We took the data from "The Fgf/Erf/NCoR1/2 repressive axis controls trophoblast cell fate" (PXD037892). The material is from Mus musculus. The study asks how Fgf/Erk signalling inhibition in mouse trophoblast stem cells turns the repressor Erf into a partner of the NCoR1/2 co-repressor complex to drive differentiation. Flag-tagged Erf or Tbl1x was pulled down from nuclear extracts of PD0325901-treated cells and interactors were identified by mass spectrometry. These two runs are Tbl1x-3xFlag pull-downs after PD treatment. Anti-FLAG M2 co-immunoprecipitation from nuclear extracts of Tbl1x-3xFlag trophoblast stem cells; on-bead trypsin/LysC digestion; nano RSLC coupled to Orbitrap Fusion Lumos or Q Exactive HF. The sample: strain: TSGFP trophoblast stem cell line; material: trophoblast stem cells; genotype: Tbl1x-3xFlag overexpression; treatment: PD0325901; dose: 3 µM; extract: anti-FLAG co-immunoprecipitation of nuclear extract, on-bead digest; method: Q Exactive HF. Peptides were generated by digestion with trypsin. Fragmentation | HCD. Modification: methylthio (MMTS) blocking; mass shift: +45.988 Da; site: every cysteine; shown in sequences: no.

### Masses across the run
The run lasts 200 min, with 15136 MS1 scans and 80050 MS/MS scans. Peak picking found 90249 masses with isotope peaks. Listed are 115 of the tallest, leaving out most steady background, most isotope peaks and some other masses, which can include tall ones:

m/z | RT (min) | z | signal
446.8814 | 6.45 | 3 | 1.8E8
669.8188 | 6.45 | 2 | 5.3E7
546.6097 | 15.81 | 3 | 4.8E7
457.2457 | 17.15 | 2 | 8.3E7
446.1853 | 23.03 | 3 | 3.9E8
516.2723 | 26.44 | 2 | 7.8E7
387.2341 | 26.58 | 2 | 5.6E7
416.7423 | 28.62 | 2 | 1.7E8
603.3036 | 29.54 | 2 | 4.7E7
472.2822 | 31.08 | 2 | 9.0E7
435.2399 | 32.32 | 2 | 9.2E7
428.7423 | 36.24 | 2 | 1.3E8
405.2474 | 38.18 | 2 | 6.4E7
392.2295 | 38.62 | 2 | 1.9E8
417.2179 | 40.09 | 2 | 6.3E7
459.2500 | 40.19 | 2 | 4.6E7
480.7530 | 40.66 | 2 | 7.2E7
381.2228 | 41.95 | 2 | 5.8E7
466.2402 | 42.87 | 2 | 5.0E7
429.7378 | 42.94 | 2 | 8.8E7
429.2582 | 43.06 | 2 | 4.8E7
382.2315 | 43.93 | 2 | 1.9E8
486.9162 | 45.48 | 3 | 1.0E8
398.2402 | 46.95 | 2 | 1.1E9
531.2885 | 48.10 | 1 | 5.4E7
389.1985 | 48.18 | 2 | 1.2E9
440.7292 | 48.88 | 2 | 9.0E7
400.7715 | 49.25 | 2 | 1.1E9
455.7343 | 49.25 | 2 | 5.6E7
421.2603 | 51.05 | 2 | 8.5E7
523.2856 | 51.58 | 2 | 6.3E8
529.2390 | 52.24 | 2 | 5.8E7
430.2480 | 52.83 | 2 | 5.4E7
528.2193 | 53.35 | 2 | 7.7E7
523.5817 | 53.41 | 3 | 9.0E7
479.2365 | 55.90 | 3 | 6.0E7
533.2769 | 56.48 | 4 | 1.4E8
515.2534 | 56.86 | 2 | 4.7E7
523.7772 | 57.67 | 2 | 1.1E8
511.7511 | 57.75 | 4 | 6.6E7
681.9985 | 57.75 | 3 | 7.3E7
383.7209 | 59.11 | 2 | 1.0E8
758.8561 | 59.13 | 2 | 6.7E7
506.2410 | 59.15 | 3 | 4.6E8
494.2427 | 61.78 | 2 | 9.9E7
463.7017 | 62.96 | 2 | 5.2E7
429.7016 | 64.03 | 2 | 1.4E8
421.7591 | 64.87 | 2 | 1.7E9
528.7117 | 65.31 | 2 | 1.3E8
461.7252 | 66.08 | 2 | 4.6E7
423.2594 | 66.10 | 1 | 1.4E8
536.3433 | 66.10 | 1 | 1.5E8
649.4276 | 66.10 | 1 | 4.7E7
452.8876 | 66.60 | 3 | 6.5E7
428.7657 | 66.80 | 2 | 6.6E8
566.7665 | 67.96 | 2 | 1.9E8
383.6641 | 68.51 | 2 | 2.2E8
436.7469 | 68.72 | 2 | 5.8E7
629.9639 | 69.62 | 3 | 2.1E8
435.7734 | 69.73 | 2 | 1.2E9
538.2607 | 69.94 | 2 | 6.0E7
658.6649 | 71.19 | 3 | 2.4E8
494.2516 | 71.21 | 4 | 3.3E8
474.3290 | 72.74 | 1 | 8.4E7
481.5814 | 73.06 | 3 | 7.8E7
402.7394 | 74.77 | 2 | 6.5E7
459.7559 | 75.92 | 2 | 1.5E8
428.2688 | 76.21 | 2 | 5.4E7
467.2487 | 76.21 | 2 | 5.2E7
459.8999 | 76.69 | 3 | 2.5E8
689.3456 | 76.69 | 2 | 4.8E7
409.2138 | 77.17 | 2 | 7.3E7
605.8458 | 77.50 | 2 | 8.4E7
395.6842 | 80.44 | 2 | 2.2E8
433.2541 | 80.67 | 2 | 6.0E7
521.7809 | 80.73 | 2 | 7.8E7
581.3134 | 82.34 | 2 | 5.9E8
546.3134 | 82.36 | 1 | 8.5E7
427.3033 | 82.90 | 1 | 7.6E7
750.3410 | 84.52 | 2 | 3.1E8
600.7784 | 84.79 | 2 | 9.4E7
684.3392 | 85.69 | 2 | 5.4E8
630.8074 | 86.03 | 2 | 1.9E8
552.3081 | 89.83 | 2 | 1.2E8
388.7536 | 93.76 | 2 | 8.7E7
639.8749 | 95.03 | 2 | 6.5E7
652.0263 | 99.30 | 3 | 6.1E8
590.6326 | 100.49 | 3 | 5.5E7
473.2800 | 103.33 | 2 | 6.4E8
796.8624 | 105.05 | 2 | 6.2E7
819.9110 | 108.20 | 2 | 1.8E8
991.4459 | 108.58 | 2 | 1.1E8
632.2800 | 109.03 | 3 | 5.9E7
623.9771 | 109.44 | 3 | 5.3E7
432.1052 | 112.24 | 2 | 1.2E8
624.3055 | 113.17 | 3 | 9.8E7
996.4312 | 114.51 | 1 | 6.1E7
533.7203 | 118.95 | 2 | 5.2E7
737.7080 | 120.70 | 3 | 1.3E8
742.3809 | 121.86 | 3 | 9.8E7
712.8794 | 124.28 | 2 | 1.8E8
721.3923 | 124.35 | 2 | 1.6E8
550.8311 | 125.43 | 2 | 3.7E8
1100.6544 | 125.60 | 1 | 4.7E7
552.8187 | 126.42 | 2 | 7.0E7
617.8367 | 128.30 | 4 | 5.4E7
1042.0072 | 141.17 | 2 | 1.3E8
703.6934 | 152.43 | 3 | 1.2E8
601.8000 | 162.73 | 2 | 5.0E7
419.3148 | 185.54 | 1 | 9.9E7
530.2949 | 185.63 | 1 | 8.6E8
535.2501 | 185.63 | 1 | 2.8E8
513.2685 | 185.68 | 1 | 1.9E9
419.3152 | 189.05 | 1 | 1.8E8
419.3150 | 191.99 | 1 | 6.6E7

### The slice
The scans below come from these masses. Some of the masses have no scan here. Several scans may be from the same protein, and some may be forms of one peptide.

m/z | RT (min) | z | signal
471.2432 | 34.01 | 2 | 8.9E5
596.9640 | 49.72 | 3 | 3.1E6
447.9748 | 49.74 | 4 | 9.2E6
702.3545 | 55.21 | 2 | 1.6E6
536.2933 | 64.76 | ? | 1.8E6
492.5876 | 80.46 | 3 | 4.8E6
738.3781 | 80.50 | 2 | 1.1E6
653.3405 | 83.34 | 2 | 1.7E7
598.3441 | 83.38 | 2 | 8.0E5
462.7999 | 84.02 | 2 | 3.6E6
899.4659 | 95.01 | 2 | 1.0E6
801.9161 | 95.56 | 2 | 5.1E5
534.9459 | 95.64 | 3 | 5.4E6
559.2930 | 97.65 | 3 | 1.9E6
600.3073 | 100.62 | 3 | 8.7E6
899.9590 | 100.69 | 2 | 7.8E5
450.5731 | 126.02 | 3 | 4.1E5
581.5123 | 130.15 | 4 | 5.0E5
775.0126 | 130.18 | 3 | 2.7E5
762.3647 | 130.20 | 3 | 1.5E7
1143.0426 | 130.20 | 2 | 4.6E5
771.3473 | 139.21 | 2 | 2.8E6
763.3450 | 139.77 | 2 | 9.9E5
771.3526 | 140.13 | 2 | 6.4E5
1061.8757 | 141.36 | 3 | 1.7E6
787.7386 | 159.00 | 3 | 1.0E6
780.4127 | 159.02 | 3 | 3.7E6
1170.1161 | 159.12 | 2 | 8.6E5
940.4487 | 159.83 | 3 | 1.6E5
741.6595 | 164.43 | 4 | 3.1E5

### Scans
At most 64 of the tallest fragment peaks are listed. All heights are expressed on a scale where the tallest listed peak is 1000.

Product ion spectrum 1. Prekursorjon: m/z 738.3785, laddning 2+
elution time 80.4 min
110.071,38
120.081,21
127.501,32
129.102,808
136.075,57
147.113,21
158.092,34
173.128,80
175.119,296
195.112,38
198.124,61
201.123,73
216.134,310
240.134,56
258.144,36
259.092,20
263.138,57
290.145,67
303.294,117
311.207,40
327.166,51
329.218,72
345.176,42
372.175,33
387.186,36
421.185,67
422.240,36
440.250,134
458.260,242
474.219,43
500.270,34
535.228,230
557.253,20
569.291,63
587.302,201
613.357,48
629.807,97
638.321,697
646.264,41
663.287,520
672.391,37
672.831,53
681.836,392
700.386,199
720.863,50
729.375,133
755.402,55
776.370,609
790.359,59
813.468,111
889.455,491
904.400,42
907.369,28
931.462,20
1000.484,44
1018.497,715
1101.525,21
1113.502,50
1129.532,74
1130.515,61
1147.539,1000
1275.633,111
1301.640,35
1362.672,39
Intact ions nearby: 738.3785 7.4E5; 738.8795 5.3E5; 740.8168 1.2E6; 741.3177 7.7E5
Fragment ions: 175.12 = y1 +R, 290.15 = y2 +D, 421.19 = y3 +M, 535.23 = y4 +N, 663.29 = y5 +Q, 776.37 = y6 +I, 889.46 = y7 +L, 1018.50 = y8 +E, 1147.54 = y9 +E, 1275.63 = y10 +K, 638.32 = y10^2, 1362.67 = y11 +S, 681.84 = y11^2, 201.12 = b2 +LS, 329.22 = b3 +K, 458.26 = b4 +E, 587.30 = b5 +E, 700.39 = b6 +L, 813.47 = b7 +I, 1301.64 = b11, 158.09 = y1-NH3, 646.26 = y5-NH3, 1000.48 = y8-H2O, 1129.53 = y9-H2O, 1130.52 = y9-NH3, 629.81 = y10-NH3^2, 672.83 = y11-H2O^2, 311.21 = b3-H2O, 440.25 = b4-H2O, 569.29 = b5-H2O, 173.13 = a2, 672.39 = a6, 729.38 = precursor-H2O^2, 198.12 = SK-H2O internal, 216.13 = SK internal, 240.13 = KE-H2O internal, 258.14 = KE internal, 259.09 = EE internal, 327.17 = SKE-H2O internal, 345.18 = SKE internal, 372.18 = EEL internal, 387.19 = KEE internal, 474.22 = SKEE internal, 500.27 = KEEL internal
Call: LSKEELIQNMDR
Confidence: 0.99
Alternatives: none close

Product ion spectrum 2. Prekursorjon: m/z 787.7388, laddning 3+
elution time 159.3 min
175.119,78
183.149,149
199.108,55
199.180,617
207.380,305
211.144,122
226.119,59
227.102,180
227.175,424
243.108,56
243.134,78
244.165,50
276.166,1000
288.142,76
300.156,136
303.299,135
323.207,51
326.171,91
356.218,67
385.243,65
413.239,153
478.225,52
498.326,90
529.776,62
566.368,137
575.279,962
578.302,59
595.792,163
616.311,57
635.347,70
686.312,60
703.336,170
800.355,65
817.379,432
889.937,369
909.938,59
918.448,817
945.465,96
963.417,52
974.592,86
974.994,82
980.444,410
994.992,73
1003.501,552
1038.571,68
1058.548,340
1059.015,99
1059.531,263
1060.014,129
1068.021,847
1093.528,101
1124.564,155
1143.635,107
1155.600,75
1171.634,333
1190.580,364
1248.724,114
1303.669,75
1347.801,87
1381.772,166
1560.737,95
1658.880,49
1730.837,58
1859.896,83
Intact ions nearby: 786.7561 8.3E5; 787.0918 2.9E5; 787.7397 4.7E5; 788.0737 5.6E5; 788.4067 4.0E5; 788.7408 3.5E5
Fragment ions: 175.12 = y1 +R, 276.17 = y2 +T, 478.23 = y4 +SD, 575.28 = y5 +P, 288.14 = y5^2, 703.34 = y6 +Q, 817.38 = y7 +N, 980.44 = y8 +Y, 1093.53 = y9 +L, 1190.58 = y10 +P, 595.79 = y10^2, 1303.67 = y11 +L, 889.94 = y15^2, 918.45 = y16^2 +G, 974.99 = y17^2 +L, 1003.50 = y18^2 +G, 1068.02 = y19^2 +E, 1124.56 = y20^2 +L, 227.18 = b2 +IL, 356.22 = b3 +E, 413.24 = b4 +G, 1058.55 = b10, 1171.63 = b11 +L, 1381.77 = b13 +PL, 1658.88 = b15 +YN, 686.31 = y6-NH3, 800.36 = y7-NH3, 963.42 = y8-NH3, 909.94 = y16-NH3^2, 994.99 = y18-NH3^2, 1059.02 = y19-H2O^2, 199.18 = a2, 385.24 = a4, 1143.64 = a11, 183.15 = LP-CO internal, 211.14 = LP internal, 226.12 = PQ internal, 243.11 = NQ internal, 243.13 = LE internal, 300.16 = LEG internal, 616.31 = PLYNQ internal
Call: ILEGLGPQVELPLYNQPSDTR with a sodium ion in place of a proton (+21.982 Da); the site is not settled
Confidence: 0.90
Alternatives: none close

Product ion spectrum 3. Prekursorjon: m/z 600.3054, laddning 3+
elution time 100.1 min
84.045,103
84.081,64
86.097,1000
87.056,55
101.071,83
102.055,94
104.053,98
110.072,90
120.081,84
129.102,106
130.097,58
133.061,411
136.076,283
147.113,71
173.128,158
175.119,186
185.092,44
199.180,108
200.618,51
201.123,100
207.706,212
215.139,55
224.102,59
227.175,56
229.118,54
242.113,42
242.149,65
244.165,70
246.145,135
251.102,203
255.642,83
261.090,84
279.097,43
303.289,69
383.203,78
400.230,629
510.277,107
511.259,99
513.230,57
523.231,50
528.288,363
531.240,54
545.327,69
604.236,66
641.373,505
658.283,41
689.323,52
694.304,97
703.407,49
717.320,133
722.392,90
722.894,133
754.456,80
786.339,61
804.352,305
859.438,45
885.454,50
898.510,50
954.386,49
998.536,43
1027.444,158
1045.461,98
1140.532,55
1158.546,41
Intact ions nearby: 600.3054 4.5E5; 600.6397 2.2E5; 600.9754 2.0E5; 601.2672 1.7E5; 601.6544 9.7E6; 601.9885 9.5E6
Fragment ions: 175.12 = y1 +R, 400.23 = y3 +PQ, 200.62 = y3^2, 528.29 = y4 +Q, 641.37 = y5 +I, 754.46 = y6 +I, 898.51 = y8 +GS, 279.10 = b2 +DY, 604.24 = b5 +TSH, 717.32 = b6 +L, 804.35 = b7 +S, 1045.46 = b10 +PGS, 523.23 = b10^2, 1158.55 = b11 +I, 383.20 = y3-NH3, 510.28 = y4-H2O, 511.26 = y4-NH3, 261.09 = b2-H2O, 786.34 = b7-H2O, 1027.44 = b10-H2O, 1140.53 = b11-H2O, 251.10 = a2, 689.32 = a6, 173.13 = LS-CO internal, 185.09 = SP internal, 199.18 = II-CO internal, 201.12 = LS internal, 224.10 = SPG-H2O internal, 227.18 = II internal, 242.11 = SPG internal, 242.15 = IQ internal, 84.05 = immonium Q-NH3, 86.10 = immonium L/I, 101.07 = immonium Q, 110.07 = immonium H, 136.08 = immonium Y
Call: DYTSHLSPGSIIQPQR
Confidence: 0.99
Alternatives: none close

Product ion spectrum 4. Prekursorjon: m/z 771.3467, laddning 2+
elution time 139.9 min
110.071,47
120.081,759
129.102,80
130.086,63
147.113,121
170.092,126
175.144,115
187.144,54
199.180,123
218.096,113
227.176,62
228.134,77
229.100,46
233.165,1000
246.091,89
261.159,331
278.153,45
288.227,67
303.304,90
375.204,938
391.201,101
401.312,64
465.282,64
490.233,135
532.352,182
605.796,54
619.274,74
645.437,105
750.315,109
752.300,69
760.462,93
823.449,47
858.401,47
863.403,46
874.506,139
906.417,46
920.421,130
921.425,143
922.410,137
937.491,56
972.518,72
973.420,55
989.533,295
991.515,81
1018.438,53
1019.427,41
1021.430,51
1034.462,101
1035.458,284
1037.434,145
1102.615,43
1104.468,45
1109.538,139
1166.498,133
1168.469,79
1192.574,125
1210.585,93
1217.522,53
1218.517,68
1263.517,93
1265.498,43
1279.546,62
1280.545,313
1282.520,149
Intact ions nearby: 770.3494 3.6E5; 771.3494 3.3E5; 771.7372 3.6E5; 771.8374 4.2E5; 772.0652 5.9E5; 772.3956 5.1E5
Fragment ions: 147.11 = y1 +K, 278.15 = y2 +M, 490.23 = y4 +DP, 752.30 = y6 +M[Oxidation]D, 922.41 = y8 +GL, 261.16 = b2 +FI, 375.20 = b3 +N, 129.10 = y1-H2O, 130.09 = y1-NH3, 858.40 = y8-CH4SO, 1018.44 = y9-H2O, 1019.43 = y9-NH3, 1217.52 = y11-CH4SO, 1263.52 = y11-H2O, 233.17 = a2, 218.10 = NM-CO internal, 228.13 = IN internal, 229.10 = PM internal, 246.09 = NM internal, 120.08 = immonium F, 1218.52 = y11-CH4SO M+1
Call: FINMNGLM[Oxidation]DDPMK
Confidence: 0.98
Alternatives: none close

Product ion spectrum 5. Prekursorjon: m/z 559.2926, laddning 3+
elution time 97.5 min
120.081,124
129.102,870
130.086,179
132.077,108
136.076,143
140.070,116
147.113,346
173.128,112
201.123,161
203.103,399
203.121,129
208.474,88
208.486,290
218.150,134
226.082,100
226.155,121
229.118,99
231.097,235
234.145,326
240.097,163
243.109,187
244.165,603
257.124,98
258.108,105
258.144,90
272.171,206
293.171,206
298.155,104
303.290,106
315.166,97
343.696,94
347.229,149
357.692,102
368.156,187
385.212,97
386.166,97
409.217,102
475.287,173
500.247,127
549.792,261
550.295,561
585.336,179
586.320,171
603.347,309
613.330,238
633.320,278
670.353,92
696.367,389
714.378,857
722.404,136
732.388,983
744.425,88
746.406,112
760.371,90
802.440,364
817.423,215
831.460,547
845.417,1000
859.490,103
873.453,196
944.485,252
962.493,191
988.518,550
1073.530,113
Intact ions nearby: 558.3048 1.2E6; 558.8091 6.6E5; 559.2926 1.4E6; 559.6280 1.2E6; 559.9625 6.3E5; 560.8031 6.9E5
Fragment ions: 147.11 = y1 +K, 234.15 = y2 +S, 347.23 = y3 +I, 475.29 = y4 +Q, 603.35 = y5 +Q, 732.39 = y6 +E, 831.46 = y7 +V, 962.49 = y8 +M, 500.25 = b4, 613.33 = b5 +I, 714.38 = b6 +T, 357.69 = b6^2, 845.42 = b7 +M, 944.49 = b8 +V, 1073.53 = b9 +E, 129.10 = y1-H2O, 130.09 = y1-NH3, 585.34 = y5-H2O, 586.32 = y5-NH3, 293.17 = y5-H2O^2, 696.37 = b6-H2O, 817.42 = a7, 173.13 = IS-CO internal, 201.12 = IS internal, 229.12 = VE internal, 240.10 = EQ-H2O internal, 257.12 = QQ internal, 258.11 = EQ internal, 368.16 = EQQ-H2O internal, 386.17 = EQQ internal
Call: VDREITMVEQQISK
Confidence: 0.99
Alternatives: none close

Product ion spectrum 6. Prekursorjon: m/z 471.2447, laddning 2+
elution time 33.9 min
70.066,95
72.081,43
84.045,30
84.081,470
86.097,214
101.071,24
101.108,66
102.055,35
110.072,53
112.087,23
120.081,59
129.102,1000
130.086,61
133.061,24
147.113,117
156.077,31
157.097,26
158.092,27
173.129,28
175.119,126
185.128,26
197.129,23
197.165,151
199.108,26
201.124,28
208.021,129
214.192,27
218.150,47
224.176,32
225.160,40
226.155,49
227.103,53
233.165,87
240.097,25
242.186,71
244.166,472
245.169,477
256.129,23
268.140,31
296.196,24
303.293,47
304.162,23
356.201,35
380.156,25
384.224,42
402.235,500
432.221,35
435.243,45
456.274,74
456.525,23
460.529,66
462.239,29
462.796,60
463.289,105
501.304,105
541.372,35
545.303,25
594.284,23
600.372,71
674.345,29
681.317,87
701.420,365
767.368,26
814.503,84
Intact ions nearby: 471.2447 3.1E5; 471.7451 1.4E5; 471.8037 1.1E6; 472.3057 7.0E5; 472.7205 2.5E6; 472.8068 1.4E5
Fragment ions: 175.12 = y1 +R, 304.16 = y2 +E, 432.22 = y3 +Q, 545.30 = y4 +L, 674.35 = y5 +E, 268.14 = b2 +[Gln->pyro-Glu]-QR, 767.37 = b6, 158.09 = y1-NH3, 380.16 = b3-NH3, 84.05 = a1, 462.24 = precursor-H2O^2, 86.10 = immonium L/I, 101.07 = immonium Q, 102.06 = immonium E, 112.09 = immonium R-NH3
Call: [Gln->pyro-Glu]-QRELQER
Confidence: 0.90
Alternatives: none close
Likely also present: KITVVPSAK, 2+, precursor 471.80. Ions: 147.11 = y1, 218.15 = y2, 242.19 = b2, 402.24 = y4, 501.30 = y5, 541.37 = b5, 600.37 = y6, 701.42 = y7, 814.50 = y8

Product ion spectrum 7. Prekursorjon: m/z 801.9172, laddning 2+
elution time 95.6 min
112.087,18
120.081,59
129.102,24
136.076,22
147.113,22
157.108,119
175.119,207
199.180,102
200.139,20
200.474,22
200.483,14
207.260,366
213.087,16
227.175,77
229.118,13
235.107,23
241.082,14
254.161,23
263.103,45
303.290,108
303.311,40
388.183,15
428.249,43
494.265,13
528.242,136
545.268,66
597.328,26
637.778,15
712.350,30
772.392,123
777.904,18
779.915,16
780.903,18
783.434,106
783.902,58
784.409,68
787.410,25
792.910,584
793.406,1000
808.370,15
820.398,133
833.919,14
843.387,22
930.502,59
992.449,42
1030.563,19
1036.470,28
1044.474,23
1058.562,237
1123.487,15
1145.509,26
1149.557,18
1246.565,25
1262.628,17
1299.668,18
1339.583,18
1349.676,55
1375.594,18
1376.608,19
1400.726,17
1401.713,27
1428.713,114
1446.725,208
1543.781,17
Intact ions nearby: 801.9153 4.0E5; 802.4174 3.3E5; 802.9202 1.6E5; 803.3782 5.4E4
Fragment ions: 175.12 = y1 +R, 545.27 = y5, 820.40 = y7 +FQ, 1036.47 = y9 +SE, 1149.56 = y10 +L, 1262.63 = y11 +L, 1349.68 = y12 +S, 1446.73 = y13 +P, 254.16 = b2 +RP, 783.43 = b7, 930.50 = b8 +F, 1058.56 = b9 +Q, 1299.67 = b12 +PGS, 1428.71 = b13 +E, 157.11 = y1-H2O, 528.24 = y5-NH3, 1030.56 = a9, 1400.73 = a13, 792.91 = precursor-H2O^2, 793.41 = precursor-NH3^2, 199.18 = LL-CO internal, 227.18 = LL internal, 112.09 = immonium R-NH3, 120.08 = immonium F
Call: RPSLLSEFQPGSER
Confidence: 0.99
Alternatives: none close

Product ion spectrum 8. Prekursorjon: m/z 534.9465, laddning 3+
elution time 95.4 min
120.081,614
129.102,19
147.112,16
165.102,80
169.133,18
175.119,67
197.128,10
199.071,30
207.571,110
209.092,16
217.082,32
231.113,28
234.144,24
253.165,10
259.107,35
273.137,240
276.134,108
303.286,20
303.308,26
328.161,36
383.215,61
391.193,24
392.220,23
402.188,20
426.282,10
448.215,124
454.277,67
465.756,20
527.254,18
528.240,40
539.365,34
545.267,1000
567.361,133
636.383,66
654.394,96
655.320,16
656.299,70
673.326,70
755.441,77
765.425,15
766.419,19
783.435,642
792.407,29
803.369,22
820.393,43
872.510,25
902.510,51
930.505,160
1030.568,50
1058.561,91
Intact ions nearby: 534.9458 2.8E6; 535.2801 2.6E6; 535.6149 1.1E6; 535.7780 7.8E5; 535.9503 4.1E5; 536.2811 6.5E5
Same neutral mass as scan 7, in a different charge state and at about the same time. Shared peaks include that scan's b7, b8, b9, y1, y5 and y7.
Fragment ions: 175.12 = y1 +R, 391.19 = y3 +SE, 448.22 = y4 +G, 545.27 = y5 +P, 273.14 = y5^2, 673.33 = y6 +Q, 820.39 = y7 +F, 454.28 = b4, 567.36 = b5 +L, 654.39 = b6 +S, 783.44 = b7 +E, 392.22 = b7^2, 930.51 = b8 +F, 465.76 = b8^2, 1058.56 = b9 +Q, 527.25 = y5-H2O, 528.24 = y5-NH3, 655.32 = y6-H2O, 656.30 = y6-NH3, 328.16 = y6-H2O^2, 803.37 = y7-NH3, 402.19 = y7-NH3^2, 636.38 = b6-H2O, 765.43 = b7-H2O, 383.22 = b7-H2O^2, 426.28 = a4, 539.37 = a5, 755.44 = a7, 902.51 = a8, 1030.57 = a9, 199.07 = SE-H2O internal, 217.08 = SE internal, 276.13 = FQ internal, 120.08 = immonium F
Call: RPSLLSEFQPGSER
Confidence: 0.99
Alternatives: none close

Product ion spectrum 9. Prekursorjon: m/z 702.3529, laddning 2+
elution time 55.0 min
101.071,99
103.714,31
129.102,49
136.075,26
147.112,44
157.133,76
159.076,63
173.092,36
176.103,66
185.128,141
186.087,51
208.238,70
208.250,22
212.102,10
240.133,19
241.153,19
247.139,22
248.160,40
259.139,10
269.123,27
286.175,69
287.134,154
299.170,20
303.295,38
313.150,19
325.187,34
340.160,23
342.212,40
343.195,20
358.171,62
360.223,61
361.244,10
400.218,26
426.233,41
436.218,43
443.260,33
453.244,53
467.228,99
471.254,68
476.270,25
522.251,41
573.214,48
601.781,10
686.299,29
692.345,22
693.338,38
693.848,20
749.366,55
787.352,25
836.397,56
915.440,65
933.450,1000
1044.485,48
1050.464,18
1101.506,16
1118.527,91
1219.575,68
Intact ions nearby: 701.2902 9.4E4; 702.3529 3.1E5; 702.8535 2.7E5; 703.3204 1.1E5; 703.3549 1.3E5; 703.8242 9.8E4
Fragment ions: 147.11 = y1 +K, 248.16 = y2 +T, 361.24 = y3 +L, 476.27 = y4 +D, 692.35 = y6 +SE, 749.37 = y7 +G, 836.40 = y8 +S, 933.45 = y9 +P, 467.23 = y9^2, 1118.53 = y11 +GQ, 1219.58 = y12 +T, 185.13 = b2 +LA, 286.18 = b3 +T, 343.20 = b4 +G, 471.25 = b5 +Q, 129.10 = y1-H2O, 915.44 = y9-H2O, 1044.49 = y10-NH3, 522.25 = y10-H2O^2, 1101.51 = y11-NH3, 601.78 = y12-NH3^2, 325.19 = b4-H2O, 453.24 = b5-H2O, 157.13 = a2, 443.26 = a5, 159.08 = TG internal, 173.09 = AT internal, 186.09 = GQ internal, 269.12 = TGQ-H2O internal, 287.13 = TGQ internal, 313.15 = QPS internal, 358.17 = ATGQ internal, 573.21 = PSGSED internal, 101.07 = immonium Q
Call: LATGQPSGSEDLTK
Confidence: 0.99
Alternatives: none close

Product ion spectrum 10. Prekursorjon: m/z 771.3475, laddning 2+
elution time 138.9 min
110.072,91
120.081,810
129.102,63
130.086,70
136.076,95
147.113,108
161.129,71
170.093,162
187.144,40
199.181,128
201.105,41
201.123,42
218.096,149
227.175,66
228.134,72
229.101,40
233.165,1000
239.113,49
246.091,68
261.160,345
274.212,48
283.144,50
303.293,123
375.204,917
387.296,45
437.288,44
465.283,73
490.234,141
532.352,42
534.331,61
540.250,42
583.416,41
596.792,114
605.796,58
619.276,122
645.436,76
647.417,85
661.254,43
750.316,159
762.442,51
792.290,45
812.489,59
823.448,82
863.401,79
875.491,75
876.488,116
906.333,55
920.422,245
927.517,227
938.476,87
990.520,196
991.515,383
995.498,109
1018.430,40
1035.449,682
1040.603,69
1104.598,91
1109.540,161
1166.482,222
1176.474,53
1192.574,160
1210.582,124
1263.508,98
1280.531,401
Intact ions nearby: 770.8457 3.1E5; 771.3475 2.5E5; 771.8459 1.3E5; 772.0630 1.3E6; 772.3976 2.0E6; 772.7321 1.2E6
The same precursor as scan 4. Recurring here: scan 4's b2, b3, y1 and y4.
Fragment ions: 147.11 = y1 +K, 490.23 = y4 +DPM, 261.16 = b2 +FI, 375.20 = b3 +N, 129.10 = y1-H2O, 130.09 = y1-NH3, 1018.43 = y9-H2O, 1263.51 = y11-H2O, 233.17 = a2, 120.08 = immonium F
Call: FINMNGLM[Oxidation]DDPMK
Confidence: 0.50
Alternatives: FINM[Oxidation]NGLMDDPMK [0.35]
Same sequence; the site is what is uncertain.

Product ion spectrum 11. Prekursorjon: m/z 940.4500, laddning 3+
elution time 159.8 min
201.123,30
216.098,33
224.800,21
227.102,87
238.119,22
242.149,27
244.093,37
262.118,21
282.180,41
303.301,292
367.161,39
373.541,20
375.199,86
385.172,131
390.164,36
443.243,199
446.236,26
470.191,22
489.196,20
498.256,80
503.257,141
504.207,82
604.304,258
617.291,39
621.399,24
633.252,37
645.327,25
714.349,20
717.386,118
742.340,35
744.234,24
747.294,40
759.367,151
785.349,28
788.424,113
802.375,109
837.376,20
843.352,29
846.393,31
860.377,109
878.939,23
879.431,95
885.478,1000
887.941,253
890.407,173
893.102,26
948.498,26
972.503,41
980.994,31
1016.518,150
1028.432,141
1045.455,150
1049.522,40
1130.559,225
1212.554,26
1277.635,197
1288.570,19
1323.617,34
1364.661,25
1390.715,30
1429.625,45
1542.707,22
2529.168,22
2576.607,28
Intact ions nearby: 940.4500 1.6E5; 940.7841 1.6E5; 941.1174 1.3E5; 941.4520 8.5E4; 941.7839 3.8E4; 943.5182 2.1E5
Fragment ions: 375.20 = y5, 446.24 = y6 +A, 503.26 = y7 +G, 604.30 = y8 +T, 717.39 = y9 +I, 788.42 = y10 +A, 885.48 = y11 +P, 443.24 = y11^2, 1016.52 = y12 +M, 1130.56 = y13 +N, 1277.64 = y14 +F, 1390.72 = y15 +I, 887.94 = y19^2, 244.09 = b2 +NE, 470.19 = b4 +PE, 633.25 = b5 +Y, 747.29 = b6 +N, 860.38 = b7 +I, 1045.46 = b9 +GQ, 1429.63 = b13, 1542.71 = b14 +I, 878.94 = y19-H2O^2, 879.43 = y19-NH3^2, 843.35 = b7-NH3, 1028.43 = b9-NH3, 216.10 = a2, 227.10 = EP internal, 262.12 = FN internal, 282.18 = PAI internal, 385.17 = PGTE internal, 390.16 = PEY internal, 498.26 = PGTEI internal, 504.21 = PEYN internal, 617.29 = PEYNI internal, 645.33 = PGTEIF internal
Call: NEPEYNIGQPGTEIFNMPAITGAGGGGK
Confidence: 0.99
Alternatives: none close

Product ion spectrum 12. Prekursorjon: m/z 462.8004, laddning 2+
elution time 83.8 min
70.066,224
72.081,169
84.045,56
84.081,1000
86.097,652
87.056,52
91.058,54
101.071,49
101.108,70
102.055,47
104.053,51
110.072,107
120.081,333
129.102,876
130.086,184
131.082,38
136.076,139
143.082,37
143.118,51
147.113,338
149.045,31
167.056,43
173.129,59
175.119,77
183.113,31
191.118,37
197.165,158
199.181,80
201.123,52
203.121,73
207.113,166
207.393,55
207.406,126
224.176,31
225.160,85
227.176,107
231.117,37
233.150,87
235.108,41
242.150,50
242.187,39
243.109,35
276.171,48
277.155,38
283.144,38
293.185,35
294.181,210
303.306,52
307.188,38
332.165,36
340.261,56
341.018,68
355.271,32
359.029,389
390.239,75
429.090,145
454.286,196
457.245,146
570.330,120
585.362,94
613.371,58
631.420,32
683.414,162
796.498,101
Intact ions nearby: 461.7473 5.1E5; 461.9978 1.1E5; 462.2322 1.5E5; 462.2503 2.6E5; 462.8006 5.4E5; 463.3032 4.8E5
Fragment ions: 147.11 = y1 +K, 294.18 = y2 +F, 457.25 = y3 +Y, 570.33 = y4 +L, 683.41 = y5 +I, 796.50 = y6 +L, 242.19 = b2 +KL, 355.27 = b3 +I, 631.42 = b5 +LY, 129.10 = y1-H2O, 130.09 = y1-NH3, 276.17 = y2-H2O, 277.16 = y2-NH3, 390.24 = y6-NH3^2, 224.18 = b2-H2O, 225.16 = b2-NH3, 101.11 = a1, 454.29 = precursor-NH3^2, 340.26 = LIL internal, 84.08 = immonium K-NH3, 86.10 = immonium L/I, 120.08 = immonium F, 136.08 = immonium Y
Call: KLILYFK
Confidence: 0.99
Alternatives: none close

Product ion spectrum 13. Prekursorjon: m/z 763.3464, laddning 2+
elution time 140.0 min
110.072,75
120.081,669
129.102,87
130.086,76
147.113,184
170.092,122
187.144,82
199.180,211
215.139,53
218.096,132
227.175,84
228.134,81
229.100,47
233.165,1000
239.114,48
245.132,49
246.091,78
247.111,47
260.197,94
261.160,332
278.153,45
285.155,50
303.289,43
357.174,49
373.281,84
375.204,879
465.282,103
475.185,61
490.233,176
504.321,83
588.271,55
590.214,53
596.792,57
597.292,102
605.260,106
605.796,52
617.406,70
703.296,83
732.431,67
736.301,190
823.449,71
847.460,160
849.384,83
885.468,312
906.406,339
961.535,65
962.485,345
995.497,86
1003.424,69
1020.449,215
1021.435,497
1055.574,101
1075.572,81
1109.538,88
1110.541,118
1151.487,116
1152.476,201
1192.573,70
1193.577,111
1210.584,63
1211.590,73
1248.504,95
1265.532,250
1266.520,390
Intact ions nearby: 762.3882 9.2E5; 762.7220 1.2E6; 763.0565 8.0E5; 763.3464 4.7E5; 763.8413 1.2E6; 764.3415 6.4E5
Against scan 4, the neutral mass is about 16.00 Da lighter. Recurring here: scan 4's b2, b3, y1, y2 and y4. Shifted by that mass: that scan's y6 to 736.30, y8 to 906.41.
Fragment ions: 147.11 = y1 +K, 278.15 = y2 +M, 490.23 = y4 +DP, 605.26 = y5 +D, 736.30 = y6 +M, 849.38 = y7 +L, 906.41 = y8 +G, 1020.45 = y9 +N, 1265.53 = y11 +NM, 261.16 = b2 +FI, 375.20 = b3 +N, 1151.49 = b10, 129.10 = y1-H2O, 130.09 = y1-NH3, 1003.42 = y9-NH3, 1248.50 = y11-NH3, 233.17 = a2, 218.10 = NM-CO internal, 228.13 = IN internal, 229.10 = PM internal, 245.13 = LM internal, 246.09 = NM internal, 285.16 = NGL internal, 475.19 = LMDD internal, 120.08 = immonium F
Call: FINMNGLMDDPMK
Confidence: 0.99
Alternatives: none close

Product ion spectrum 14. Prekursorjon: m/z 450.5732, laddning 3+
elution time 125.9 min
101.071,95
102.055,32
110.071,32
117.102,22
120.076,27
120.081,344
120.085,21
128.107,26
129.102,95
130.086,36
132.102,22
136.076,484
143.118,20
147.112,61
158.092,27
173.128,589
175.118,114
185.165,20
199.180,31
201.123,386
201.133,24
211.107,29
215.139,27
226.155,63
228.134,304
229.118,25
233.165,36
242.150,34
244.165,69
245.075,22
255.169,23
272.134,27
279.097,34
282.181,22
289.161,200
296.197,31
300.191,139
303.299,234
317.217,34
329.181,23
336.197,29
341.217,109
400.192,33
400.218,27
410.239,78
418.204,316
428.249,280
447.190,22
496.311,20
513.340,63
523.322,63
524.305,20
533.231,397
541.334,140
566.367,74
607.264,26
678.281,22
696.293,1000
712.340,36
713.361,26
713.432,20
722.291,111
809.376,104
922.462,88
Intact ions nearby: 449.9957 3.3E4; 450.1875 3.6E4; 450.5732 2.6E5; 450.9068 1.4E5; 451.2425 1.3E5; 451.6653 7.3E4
Fragment ions: 175.12 = y1 +R, 289.16 = y2 +N, 418.20 = y3 +E, 533.23 = y4 +D, 696.29 = y5 +Y, 809.38 = y6 +I, 922.46 = y7 +I, 201.12 = b2 +SI, 300.19 = b3 +V, 428.25 = b4 +Q, 541.33 = b5 +I, 158.09 = y1-NH3, 272.13 = y2-NH3, 400.19 = y3-H2O, 678.28 = y5-H2O, 282.18 = b3-H2O, 410.24 = b4-H2O, 523.32 = b5-H2O, 524.31 = b5-NH3, 173.13 = a2, 513.34 = a5, 228.13 = VQ internal, 242.15 = QI internal, 245.08 = DE internal, 279.10 = YD internal, 341.22 = IVQ internal, 101.07 = immonium Q, 102.06 = immonium E, 136.08 = immonium Y
Call: SIVQIIYDENR
Confidence: 0.50
Alternatives: SLVQIIYDENR [0.50]
The sequence fits with Ile and with Leu.

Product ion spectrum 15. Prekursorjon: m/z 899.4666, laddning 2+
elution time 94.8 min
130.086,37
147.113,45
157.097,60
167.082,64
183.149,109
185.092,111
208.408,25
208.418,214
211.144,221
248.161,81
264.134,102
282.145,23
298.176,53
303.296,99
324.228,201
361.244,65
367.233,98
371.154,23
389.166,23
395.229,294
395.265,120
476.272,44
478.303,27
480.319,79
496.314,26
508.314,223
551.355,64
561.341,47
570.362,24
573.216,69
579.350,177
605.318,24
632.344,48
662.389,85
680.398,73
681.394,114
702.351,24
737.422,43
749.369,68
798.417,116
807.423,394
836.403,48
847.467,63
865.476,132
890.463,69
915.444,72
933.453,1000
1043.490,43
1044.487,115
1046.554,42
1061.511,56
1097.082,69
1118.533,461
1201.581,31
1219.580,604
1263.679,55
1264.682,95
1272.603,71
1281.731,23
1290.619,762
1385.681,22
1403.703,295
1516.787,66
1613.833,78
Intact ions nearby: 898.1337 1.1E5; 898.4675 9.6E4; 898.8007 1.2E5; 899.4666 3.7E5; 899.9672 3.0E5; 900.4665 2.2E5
Compared with scan 9, this peptide measures about 394.23 Da heavier. The peaks in common include that scan's y2, y3, y4, y7, y8, y9, y11 and y12. Moved by the same mass: scan 9's b2 to 579.35 (b6 here), b3 to 680.40 (b7 here), b4 to 737.42 (b8 here), b5 to 865.48 (b9 here).
Fragment ions: 147.11 = y1 +K, 248.16 = y2 +T, 361.24 = y3 +L, 476.27 = y4 +D, 605.32 = y5 +E, 749.37 = y7 +GS, 836.40 = y8 +S, 933.45 = y9 +P, 1061.51 = y10 +Q, 1118.53 = y11 +G, 1219.58 = y12 +T, 1290.62 = y13 +A, 1403.70 = y14 +L, 702.35 = y14^2, 1516.79 = y15 +L, 1613.83 = y16 +P, 807.42 = y16^2, 185.09 = b2 +PS, 282.15 = b3 +P, 395.23 = b4 +L, 508.31 = b5 +L, 579.35 = b6 +A, 680.40 = b7 +T, 737.42 = b8 +G, 865.48 = b9 +Q, 130.09 = y1-NH3, 915.44 = y9-H2O, 1044.49 = y10-NH3, 1201.58 = y12-H2O, 1272.60 = y13-H2O, 1385.68 = y14-H2O, 798.42 = y16-H2O^2, 167.08 = b2-H2O, 264.13 = b3-H2O, 561.34 = b6-H2O, 662.39 = b7-H2O, 847.47 = b9-H2O, 157.10 = a2, 367.23 = a4, 480.32 = a5, 551.36 = a6, 890.46 = precursor-H2O^2, 183.15 = PL-CO internal, 211.14 = PL internal, 298.18 = SPL internal, 324.23 = PLL internal, 395.27 = PLLA internal, 496.31 = PLLAT internal, 573.22 = PSGSED internal
Call: PSPLLATGQPSGSEDLTK
Confidence: 0.99
Alternatives: none close

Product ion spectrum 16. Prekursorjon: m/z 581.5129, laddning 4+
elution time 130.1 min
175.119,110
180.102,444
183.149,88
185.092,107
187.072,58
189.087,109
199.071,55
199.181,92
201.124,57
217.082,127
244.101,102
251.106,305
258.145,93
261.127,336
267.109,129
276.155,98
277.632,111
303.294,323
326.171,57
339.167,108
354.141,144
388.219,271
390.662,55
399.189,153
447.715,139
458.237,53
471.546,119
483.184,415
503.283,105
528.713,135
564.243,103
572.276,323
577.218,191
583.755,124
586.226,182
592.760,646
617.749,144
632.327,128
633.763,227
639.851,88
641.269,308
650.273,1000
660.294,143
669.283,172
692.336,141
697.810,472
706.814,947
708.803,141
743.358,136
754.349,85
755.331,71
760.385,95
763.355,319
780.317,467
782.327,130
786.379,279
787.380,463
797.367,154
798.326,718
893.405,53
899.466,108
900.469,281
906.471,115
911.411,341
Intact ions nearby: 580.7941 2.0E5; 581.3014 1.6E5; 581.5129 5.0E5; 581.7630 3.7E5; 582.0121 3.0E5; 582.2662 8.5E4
Fragment ions: 276.16 = y2 +EK, 503.28 = y4 +NL, 632.33 = y5 +E, 760.39 = y6 +Q, 650.27 = y11^2, 706.81 = y12^2 +I, 763.36 = y13^2 +I, 217.08 = b2 +SE, 354.14 = b3 +H, 483.18 = b4 +E, 669.28 = b6 +VS, 798.33 = b7 +E, 911.41 = b8 +I, 617.75 = b11^2 +ID[Cation:K]G, 782.33 = b14^2 +LSE, 258.15 = y2-H2O, 743.36 = y6-NH3, 641.27 = y11-H2O^2, 697.81 = y12-H2O^2, 754.35 = y13-H2O^2, 199.07 = b2-H2O, 564.24 = b5-H2O, 780.32 = b7-H2O, 390.66 = b7-H2O^2, 893.41 = b8-H2O, 708.80 = b13-H2O^2, 189.09 = a2, 201.12 = LS internal, 267.11 = EH internal
Call: SEHEVSEIIDGLSEQENLEK with a potassium ion in place of a proton (+37.956 Da); the site is not settled
Confidence: 0.90
Alternatives: none close

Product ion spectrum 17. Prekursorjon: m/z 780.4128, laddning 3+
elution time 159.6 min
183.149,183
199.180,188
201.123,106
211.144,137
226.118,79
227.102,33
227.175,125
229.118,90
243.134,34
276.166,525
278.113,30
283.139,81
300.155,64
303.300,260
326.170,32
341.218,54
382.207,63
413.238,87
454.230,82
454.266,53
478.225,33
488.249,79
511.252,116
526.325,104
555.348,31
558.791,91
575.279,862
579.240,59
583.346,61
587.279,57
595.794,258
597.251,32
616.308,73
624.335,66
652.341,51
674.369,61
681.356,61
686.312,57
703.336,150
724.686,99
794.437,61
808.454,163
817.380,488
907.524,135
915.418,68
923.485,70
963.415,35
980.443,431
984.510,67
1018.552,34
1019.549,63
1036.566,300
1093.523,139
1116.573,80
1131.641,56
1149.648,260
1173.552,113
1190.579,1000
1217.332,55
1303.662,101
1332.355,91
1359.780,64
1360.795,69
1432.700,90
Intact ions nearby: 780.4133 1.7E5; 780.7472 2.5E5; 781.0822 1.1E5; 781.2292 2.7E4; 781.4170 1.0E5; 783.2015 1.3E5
Relative to scan 2, this peptide measures about 21.98 Da lighter. Shared peaks include that scan's y5, y6, y7, y8, y9, y10, y10^2 and y11. Shifted by that mass: that scan's b10 to 1036.57, b11 to 1149.65, b13 to 1359.78.
Fragment ions: 276.17 = y2 +TR, 478.23 = y4 +SD, 575.28 = y5 +P, 703.34 = y6 +Q, 817.38 = y7 +N, 980.44 = y8 +Y, 1093.52 = y9 +L, 1190.58 = y10 +P, 595.79 = y10^2, 1303.66 = y11 +L, 652.34 = y11^2, 1432.70 = y12 +E, 227.18 = b2 +IL, 413.24 = b4 +EG, 526.33 = b5 +L, 583.35 = b6 +G, 808.45 = b8 +PQ, 907.52 = b9 +V, 1036.57 = b10 +E, 1149.65 = b11 +L, 1359.78 = b13 +PL, 686.31 = y6-NH3, 963.42 = y8-NH3, 1173.55 = y10-NH3, 587.28 = y10-NH3^2, 1018.55 = b10-H2O, 1019.55 = b10-NH3, 1131.64 = b11-H2O, 199.18 = a2, 555.35 = a6, 183.15 = LP-CO internal, 201.12 = VE-CO internal, 211.14 = LP internal, 226.12 = PQ internal, 229.12 = VE internal, 243.13 = LE internal, 278.11 = YN internal, 283.14 = GPQ internal, 300.16 = LEG internal, 382.21 = GPQV internal, 454.23 = PQVE internal, 488.25 = PLYN internal, 616.31 = PLYNQ internal
Call: ILEGLGPQVELPLYNQPSDTR
Confidence: 0.99
Alternatives: none close

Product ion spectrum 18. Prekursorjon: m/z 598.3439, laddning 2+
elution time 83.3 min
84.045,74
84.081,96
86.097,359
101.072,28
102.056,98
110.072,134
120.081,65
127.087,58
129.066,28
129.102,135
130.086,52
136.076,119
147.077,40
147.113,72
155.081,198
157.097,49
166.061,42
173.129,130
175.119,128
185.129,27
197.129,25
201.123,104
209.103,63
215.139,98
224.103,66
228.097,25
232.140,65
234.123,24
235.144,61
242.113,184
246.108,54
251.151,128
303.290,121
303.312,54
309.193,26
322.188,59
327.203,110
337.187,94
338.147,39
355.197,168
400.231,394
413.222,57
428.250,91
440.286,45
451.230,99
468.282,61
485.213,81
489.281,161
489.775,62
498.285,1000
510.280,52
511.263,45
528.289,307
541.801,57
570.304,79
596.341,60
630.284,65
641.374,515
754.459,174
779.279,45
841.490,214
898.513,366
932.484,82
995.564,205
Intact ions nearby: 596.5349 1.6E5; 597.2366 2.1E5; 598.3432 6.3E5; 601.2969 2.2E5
Relative to scan 3, the neutral mass is about 603.22 Da lighter. Shared peaks include scan 3's y1, y3, y4, y5, y6 and y8.
Fragment ions: 175.12 = y1 +R, 400.23 = y3 +PQ, 528.29 = y4 +Q, 641.37 = y5 +I, 754.46 = y6 +I, 841.49 = y7 +S, 898.51 = y8 +G, 995.56 = y9 +P, 498.29 = y9^2, 541.80 = y10^2 +S, 201.12 = b2 +LS, 355.20 = b4 +PG, 510.28 = y4-H2O, 511.26 = y4-NH3, 489.28 = y9-H2O^2, 489.78 = y9-NH3^2, 337.19 = b4-H2O, 173.13 = a2, 327.20 = a4, 127.09 = PG-CO internal, 155.08 = PG internal, 224.10 = SPG-H2O internal, 242.11 = SPG internal, 468.28 = PGSII internal, 596.34 = PGSIIQ internal, 84.05 = immonium Q-NH3, 86.10 = immonium L/I, 101.07 = immonium Q
Call: LSPGSIIQPQR
Confidence: 0.99
Alternatives: none close

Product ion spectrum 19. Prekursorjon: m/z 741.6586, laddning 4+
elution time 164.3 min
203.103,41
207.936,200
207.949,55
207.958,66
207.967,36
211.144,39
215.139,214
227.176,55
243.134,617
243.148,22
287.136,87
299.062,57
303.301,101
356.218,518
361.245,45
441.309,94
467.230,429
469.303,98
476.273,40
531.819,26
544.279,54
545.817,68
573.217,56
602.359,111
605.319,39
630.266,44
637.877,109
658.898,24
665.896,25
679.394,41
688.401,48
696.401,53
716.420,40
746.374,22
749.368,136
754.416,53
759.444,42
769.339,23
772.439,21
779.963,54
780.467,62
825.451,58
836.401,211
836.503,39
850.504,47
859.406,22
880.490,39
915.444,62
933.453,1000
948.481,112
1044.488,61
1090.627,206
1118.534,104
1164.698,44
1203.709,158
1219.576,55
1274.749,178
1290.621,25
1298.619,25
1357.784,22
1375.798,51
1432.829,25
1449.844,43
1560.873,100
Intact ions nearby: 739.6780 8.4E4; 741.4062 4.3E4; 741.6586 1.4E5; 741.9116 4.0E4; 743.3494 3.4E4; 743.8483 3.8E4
Fragment ions: 361.25 = y3 +LTK, 476.27 = y4 +D, 605.32 = y5 +E, 749.37 = y7 +GS, 836.40 = y8 +S, 933.45 = y9 +P, 467.23 = y9^2, 1118.53 = y11 +GQ, 1219.58 = y12 +T, 1290.62 = y13 +A, 243.13 = b2 +LE, 356.22 = b3 +L, 469.30 = b4 +L, 1164.70 = b10, 779.96 = b14^2, 836.50 = b15^2 +L, 915.44 = y9-H2O, 1044.49 = y10-NH3, 665.90 = b12-H2O^2, 215.14 = a2, 441.31 = a4, 211.14 = LP internal, 227.18 = LL internal, 287.14 = TGQ internal, 573.22 = PSGSED internal, 696.40 = PDTLLR internal, 780.47 = b14^2 M+1
Call: LELLPDTLLRPSPLLATGQPSGSEDLTK at M+2
Confidence: 0.99
Alternatives: none close

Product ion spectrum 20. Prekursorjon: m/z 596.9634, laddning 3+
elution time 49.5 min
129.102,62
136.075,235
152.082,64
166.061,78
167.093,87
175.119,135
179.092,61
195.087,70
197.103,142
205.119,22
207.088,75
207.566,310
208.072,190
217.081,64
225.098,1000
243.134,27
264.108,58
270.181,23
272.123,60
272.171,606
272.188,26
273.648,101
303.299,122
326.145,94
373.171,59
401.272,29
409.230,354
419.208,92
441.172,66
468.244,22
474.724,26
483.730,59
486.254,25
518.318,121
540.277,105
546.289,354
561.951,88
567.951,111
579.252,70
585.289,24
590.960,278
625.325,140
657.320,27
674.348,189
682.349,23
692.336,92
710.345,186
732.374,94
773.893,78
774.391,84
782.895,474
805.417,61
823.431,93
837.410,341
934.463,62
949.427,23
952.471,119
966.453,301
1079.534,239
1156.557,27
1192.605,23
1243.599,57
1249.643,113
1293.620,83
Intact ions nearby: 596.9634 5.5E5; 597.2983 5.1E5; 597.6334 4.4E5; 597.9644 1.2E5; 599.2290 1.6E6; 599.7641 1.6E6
Fragment ions: 175.12 = y1 +R, 272.17 = y2 +P, 409.23 = y3 +H, 205.12 = y3^2, 546.29 = y4 +H, 273.65 = y4^2, 674.35 = y5 +Q, 837.41 = y6 +Y, 419.21 = y6^2, 966.45 = y7 +E, 483.73 = y7^2, 1079.53 = y8 +L, 540.28 = y8^2, 1249.64 = y10 +GL, 625.33 = y10^2, 732.37 = y12^2 +DV, 782.90 = y13^2 +T, 567.95 = y14^3 +H, 225.10 = b2 +SH, 326.15 = b3 +T, 441.17 = b4 +D, 710.35 = b7 +VGL, 823.43 = b8 +L, 952.47 = b9 +E, 1243.60 = b11 +YQ, 657.32 = y5-NH3, 949.43 = y7-NH3, 474.72 = y7-H2O^2, 773.89 = y13-H2O^2, 207.09 = b2-H2O, 579.25 = b6-H2O, 692.34 = b7-H2O, 805.42 = b8-H2O, 934.46 = b9-H2O, 197.10 = a2, 682.35 = a7, 590.96 = precursor-H2O^3, 217.08 = TD internal, 243.13 = LE internal, 270.18 = VGL internal, 272.12 = DVG internal, 373.17 = TDVG internal, 136.08 = immonium Y, 774.39 = y13-H2O^2 M+1
Call: SHTDVGLLEYQHHPR
Confidence: 0.99
Alternatives: none close

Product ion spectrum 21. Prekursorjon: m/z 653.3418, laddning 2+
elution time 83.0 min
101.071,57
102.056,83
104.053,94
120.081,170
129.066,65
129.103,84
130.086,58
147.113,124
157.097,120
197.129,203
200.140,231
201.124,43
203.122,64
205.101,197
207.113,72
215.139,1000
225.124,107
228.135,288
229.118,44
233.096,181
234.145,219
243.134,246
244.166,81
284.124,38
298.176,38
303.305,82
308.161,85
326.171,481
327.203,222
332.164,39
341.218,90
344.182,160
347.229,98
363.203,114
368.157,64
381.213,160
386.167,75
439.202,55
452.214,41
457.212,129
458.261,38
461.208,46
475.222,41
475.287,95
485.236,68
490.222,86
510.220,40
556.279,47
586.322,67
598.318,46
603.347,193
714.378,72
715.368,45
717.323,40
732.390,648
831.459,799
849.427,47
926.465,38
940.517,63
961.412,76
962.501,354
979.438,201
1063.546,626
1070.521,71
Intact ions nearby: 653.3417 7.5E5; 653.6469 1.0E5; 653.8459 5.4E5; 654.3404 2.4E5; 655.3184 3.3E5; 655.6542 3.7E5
Against scan 5, this peptide measures about 370.19 Da lighter. The peaks in common include that scan's y1, y2, y3, y4, y5, y6, y7 and y8. Moved by the same mass: scan 5's b6 to 344.18 (b3 here), b7 to 475.22 (b4 here).
Fragment ions: 147.11 = y1 +K, 234.15 = y2 +S, 347.23 = y3 +I, 475.29 = y4 +Q, 603.35 = y5 +Q, 732.39 = y6 +E, 831.46 = y7 +V, 962.50 = y8 +M, 1063.55 = y9 +T, 243.13 = b2 +EI, 344.18 = b3 +T, 475.22 = b4 +M, 129.10 = y1-H2O, 130.09 = y1-NH3, 458.26 = y4-NH3, 586.32 = y5-NH3, 714.38 = y6-H2O, 715.37 = y6-NH3, 225.12 = b2-H2O, 326.17 = b3-H2O, 457.21 = b4-H2O, 556.28 = b5-H2O, 102.06 = a1, 215.14 = a2, 201.12 = IS internal, 205.10 = TM-CO internal, 229.12 = VE internal, 233.10 = TM internal, 332.16 = TMV internal, 368.16 = EQQ-H2O internal, 386.17 = EQQ internal, 461.21 = TMVE internal, 485.24 = VEQQ internal, 101.07 = immonium Q, 104.05 = immonium M
Call: EITMVEQQISK
Confidence: 0.99
Alternatives: none close

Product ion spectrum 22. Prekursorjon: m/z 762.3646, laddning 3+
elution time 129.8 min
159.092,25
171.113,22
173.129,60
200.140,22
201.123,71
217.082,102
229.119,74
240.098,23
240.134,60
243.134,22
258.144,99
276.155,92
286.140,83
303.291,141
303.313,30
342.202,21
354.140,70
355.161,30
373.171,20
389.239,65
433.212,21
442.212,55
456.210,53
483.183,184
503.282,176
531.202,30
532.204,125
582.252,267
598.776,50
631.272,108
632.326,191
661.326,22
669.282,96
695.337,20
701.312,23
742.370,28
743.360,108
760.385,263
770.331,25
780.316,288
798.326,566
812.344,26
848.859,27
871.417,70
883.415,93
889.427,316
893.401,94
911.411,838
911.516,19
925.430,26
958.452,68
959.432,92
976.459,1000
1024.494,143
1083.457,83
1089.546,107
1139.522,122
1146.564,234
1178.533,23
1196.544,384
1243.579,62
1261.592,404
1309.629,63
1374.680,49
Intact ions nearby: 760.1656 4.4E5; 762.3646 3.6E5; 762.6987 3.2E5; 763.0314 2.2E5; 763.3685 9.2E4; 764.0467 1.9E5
Compared with scan 16, this peptide measures about 37.95 Da lighter. Shared peaks include that scan's b4, b6, b7, b8, y2, y4, y5 and y6. Moved by the same mass, divided by the ion's charge: that scan's b11^2 to 598.78.
Fragment ions: 276.16 = y2 +EK, 389.24 = y3 +L, 503.28 = y4 +N, 632.33 = y5 +E, 760.39 = y6 +Q, 889.43 = y7 +E, 976.46 = y8 +S, 1089.55 = y9 +L, 1146.56 = y10 +G, 1261.59 = y11 +D, 1374.68 = y12 +I, 217.08 = b2 +SE, 354.14 = b3 +H, 483.18 = b4 +E, 582.25 = b5 +V, 669.28 = b6 +S, 798.33 = b7 +E, 911.41 = b8 +I, 456.21 = b8^2, 1024.49 = b9 +I, 1139.52 = b10 +D, 1196.54 = b11 +G, 598.78 = b11^2, 1309.63 = b12 +L, 258.14 = y2-H2O, 742.37 = y6-H2O, 743.36 = y6-NH3, 871.42 = y7-H2O, 958.45 = y8-H2O, 959.43 = y8-NH3, 1243.58 = y11-H2O, 780.32 = b7-H2O, 893.40 = b8-H2O, 1178.53 = b11-H2O, 770.33 = a7, 883.42 = a8, 171.11 = GL internal, 173.13 = LS-CO internal, 201.12 = LS internal, 229.12 = EV internal, 243.13 = EI internal, 286.14 = IDG internal, 342.20 = IID internal, 373.17 = DGLS internal
Call: SEHEVSEIIDGLSEQENLEK
Confidence: 0.99
Alternatives: none close

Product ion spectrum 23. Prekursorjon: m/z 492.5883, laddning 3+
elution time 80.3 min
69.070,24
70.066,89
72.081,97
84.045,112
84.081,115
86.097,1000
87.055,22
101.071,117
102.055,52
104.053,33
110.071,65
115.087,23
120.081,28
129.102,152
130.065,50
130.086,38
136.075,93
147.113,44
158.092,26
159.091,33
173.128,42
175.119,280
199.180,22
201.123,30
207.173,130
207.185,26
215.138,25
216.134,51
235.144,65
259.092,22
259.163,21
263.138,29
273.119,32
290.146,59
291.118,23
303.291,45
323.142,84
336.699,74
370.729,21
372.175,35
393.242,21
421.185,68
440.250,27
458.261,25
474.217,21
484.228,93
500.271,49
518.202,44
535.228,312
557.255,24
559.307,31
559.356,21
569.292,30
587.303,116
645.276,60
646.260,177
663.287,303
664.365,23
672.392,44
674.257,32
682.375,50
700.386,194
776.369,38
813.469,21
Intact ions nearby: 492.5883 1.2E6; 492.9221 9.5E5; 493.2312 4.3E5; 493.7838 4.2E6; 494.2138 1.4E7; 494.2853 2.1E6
Same neutral mass as scan 1, at another charge and at about the same time. Recurring here: that scan's b6, b7, y1, y2, y3, y4, y5 and y6.
Fragment ions: 175.12 = y1 +R, 290.15 = y2 +D, 421.19 = y3 +M, 535.23 = y4 +N, 663.29 = y5 +Q, 776.37 = y6 +I, 201.12 = b2 +LS, 458.26 = b4 +KE, 587.30 = b5 +E, 700.39 = b6 +L, 813.47 = b7 +I, 158.09 = y1-NH3, 273.12 = y2-NH3, 518.20 = y4-NH3, 645.28 = y5-H2O, 646.26 = y5-NH3, 323.14 = y5-H2O^2, 440.25 = b4-H2O, 569.29 = b5-H2O, 682.38 = b6-H2O, 173.13 = a2, 559.31 = a5, 672.39 = a6, 216.13 = SK internal, 259.09 = EE internal, 372.18 = EEL internal, 474.22 = SKEE internal, 500.27 = KEEL internal, 84.05 = immonium E-H2O, 84.08 = immonium K-NH3, 86.10 = immonium L/I, 87.06 = immonium N, 101.07 = immonium Q, 102.06 = immonium E, 104.05 = immonium M
Call: LSKEELIQNMDR
Confidence: 0.99
Alternatives: none close

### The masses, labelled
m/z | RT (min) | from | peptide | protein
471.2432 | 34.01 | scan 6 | [Gln->pyro-Glu]-QRELQER | Ncor2
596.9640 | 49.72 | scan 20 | SHTDVGLLEYQHHPR | Ncor2
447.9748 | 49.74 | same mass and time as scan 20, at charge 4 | SHTDVGLLEYQHHPR | Ncor2
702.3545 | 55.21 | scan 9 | LATGQPSGSEDLTK | Ncor2
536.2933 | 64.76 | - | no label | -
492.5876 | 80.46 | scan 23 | LSKEELIQNMDR | Ncor2
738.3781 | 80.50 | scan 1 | LSKEELIQNMDR | Ncor2
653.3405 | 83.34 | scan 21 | EITMVEQQISK | Ncor2
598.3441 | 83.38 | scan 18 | LSPGSIIQPQR | Ncor2
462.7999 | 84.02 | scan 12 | KLILYFK | Ncor2
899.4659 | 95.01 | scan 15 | PSPLLATGQPSGSEDLTK | Ncor2
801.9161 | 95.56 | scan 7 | RPSLLSEFQPGSER | Ncor2
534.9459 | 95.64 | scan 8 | RPSLLSEFQPGSER | Ncor2
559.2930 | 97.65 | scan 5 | VDREITMVEQQISK | Ncor2
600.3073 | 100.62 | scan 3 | DYTSHLSPGSIIQPQR | Ncor2
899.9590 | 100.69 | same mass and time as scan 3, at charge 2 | DYTSHLSPGSIIQPQR | Ncor2
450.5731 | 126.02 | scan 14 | SIVQIIYDENR (I or L uncertain) | Ncor2 (or a close relative)
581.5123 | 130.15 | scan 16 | SEHEVSEIIDGLSEQENLEK with a potassium ion in place of a proton (+37.956 Da); the site is not settled | Ncor2
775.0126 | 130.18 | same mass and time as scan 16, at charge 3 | SEHEVSEIIDGLSEQENLEK plus a potassium ion in place of a proton (+37.956 Da), site not determined | Ncor2
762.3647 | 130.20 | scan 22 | SEHEVSEIIDGLSEQENLEK | Ncor2
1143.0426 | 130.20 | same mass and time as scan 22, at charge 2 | SEHEVSEIIDGLSEQENLEK | Ncor2
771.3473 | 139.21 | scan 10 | FINMNGLM[Oxidation]DDPMK (site uncertain) | Ncor2
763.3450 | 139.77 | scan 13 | FINMNGLMDDPMK | Ncor2
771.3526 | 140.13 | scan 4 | FINMNGLM[Oxidation]DDPMK | Ncor2
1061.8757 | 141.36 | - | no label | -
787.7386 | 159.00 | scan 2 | ILEGLGPQVELPLYNQPSDTR plus a sodium ion in place of a proton (+21.982 Da), site not determined | Ncor2
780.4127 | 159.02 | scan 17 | ILEGLGPQVELPLYNQPSDTR | Ncor2
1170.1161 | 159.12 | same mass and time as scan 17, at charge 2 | ILEGLGPQVELPLYNQPSDTR | Ncor2
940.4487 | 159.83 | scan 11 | NEPEYNIGQPGTEIFNMPAITGAGGGGK | a variant or close relative of Ncor2
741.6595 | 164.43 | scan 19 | LELLPDTLLRPSPLLATGQPSGSEDLTK at M+2 | Ncor2

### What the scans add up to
- Scans 1, 2, 3, 4, 5, 6, 7, 8, 9, 10, 11, 12, 13, 14, 15, 16, 17, 18, 19, 20, 21, 22 and 23: 17 peptides of Nuclear receptor corepressor 2 (Ncor2, Q9WU42) or of its close relatives.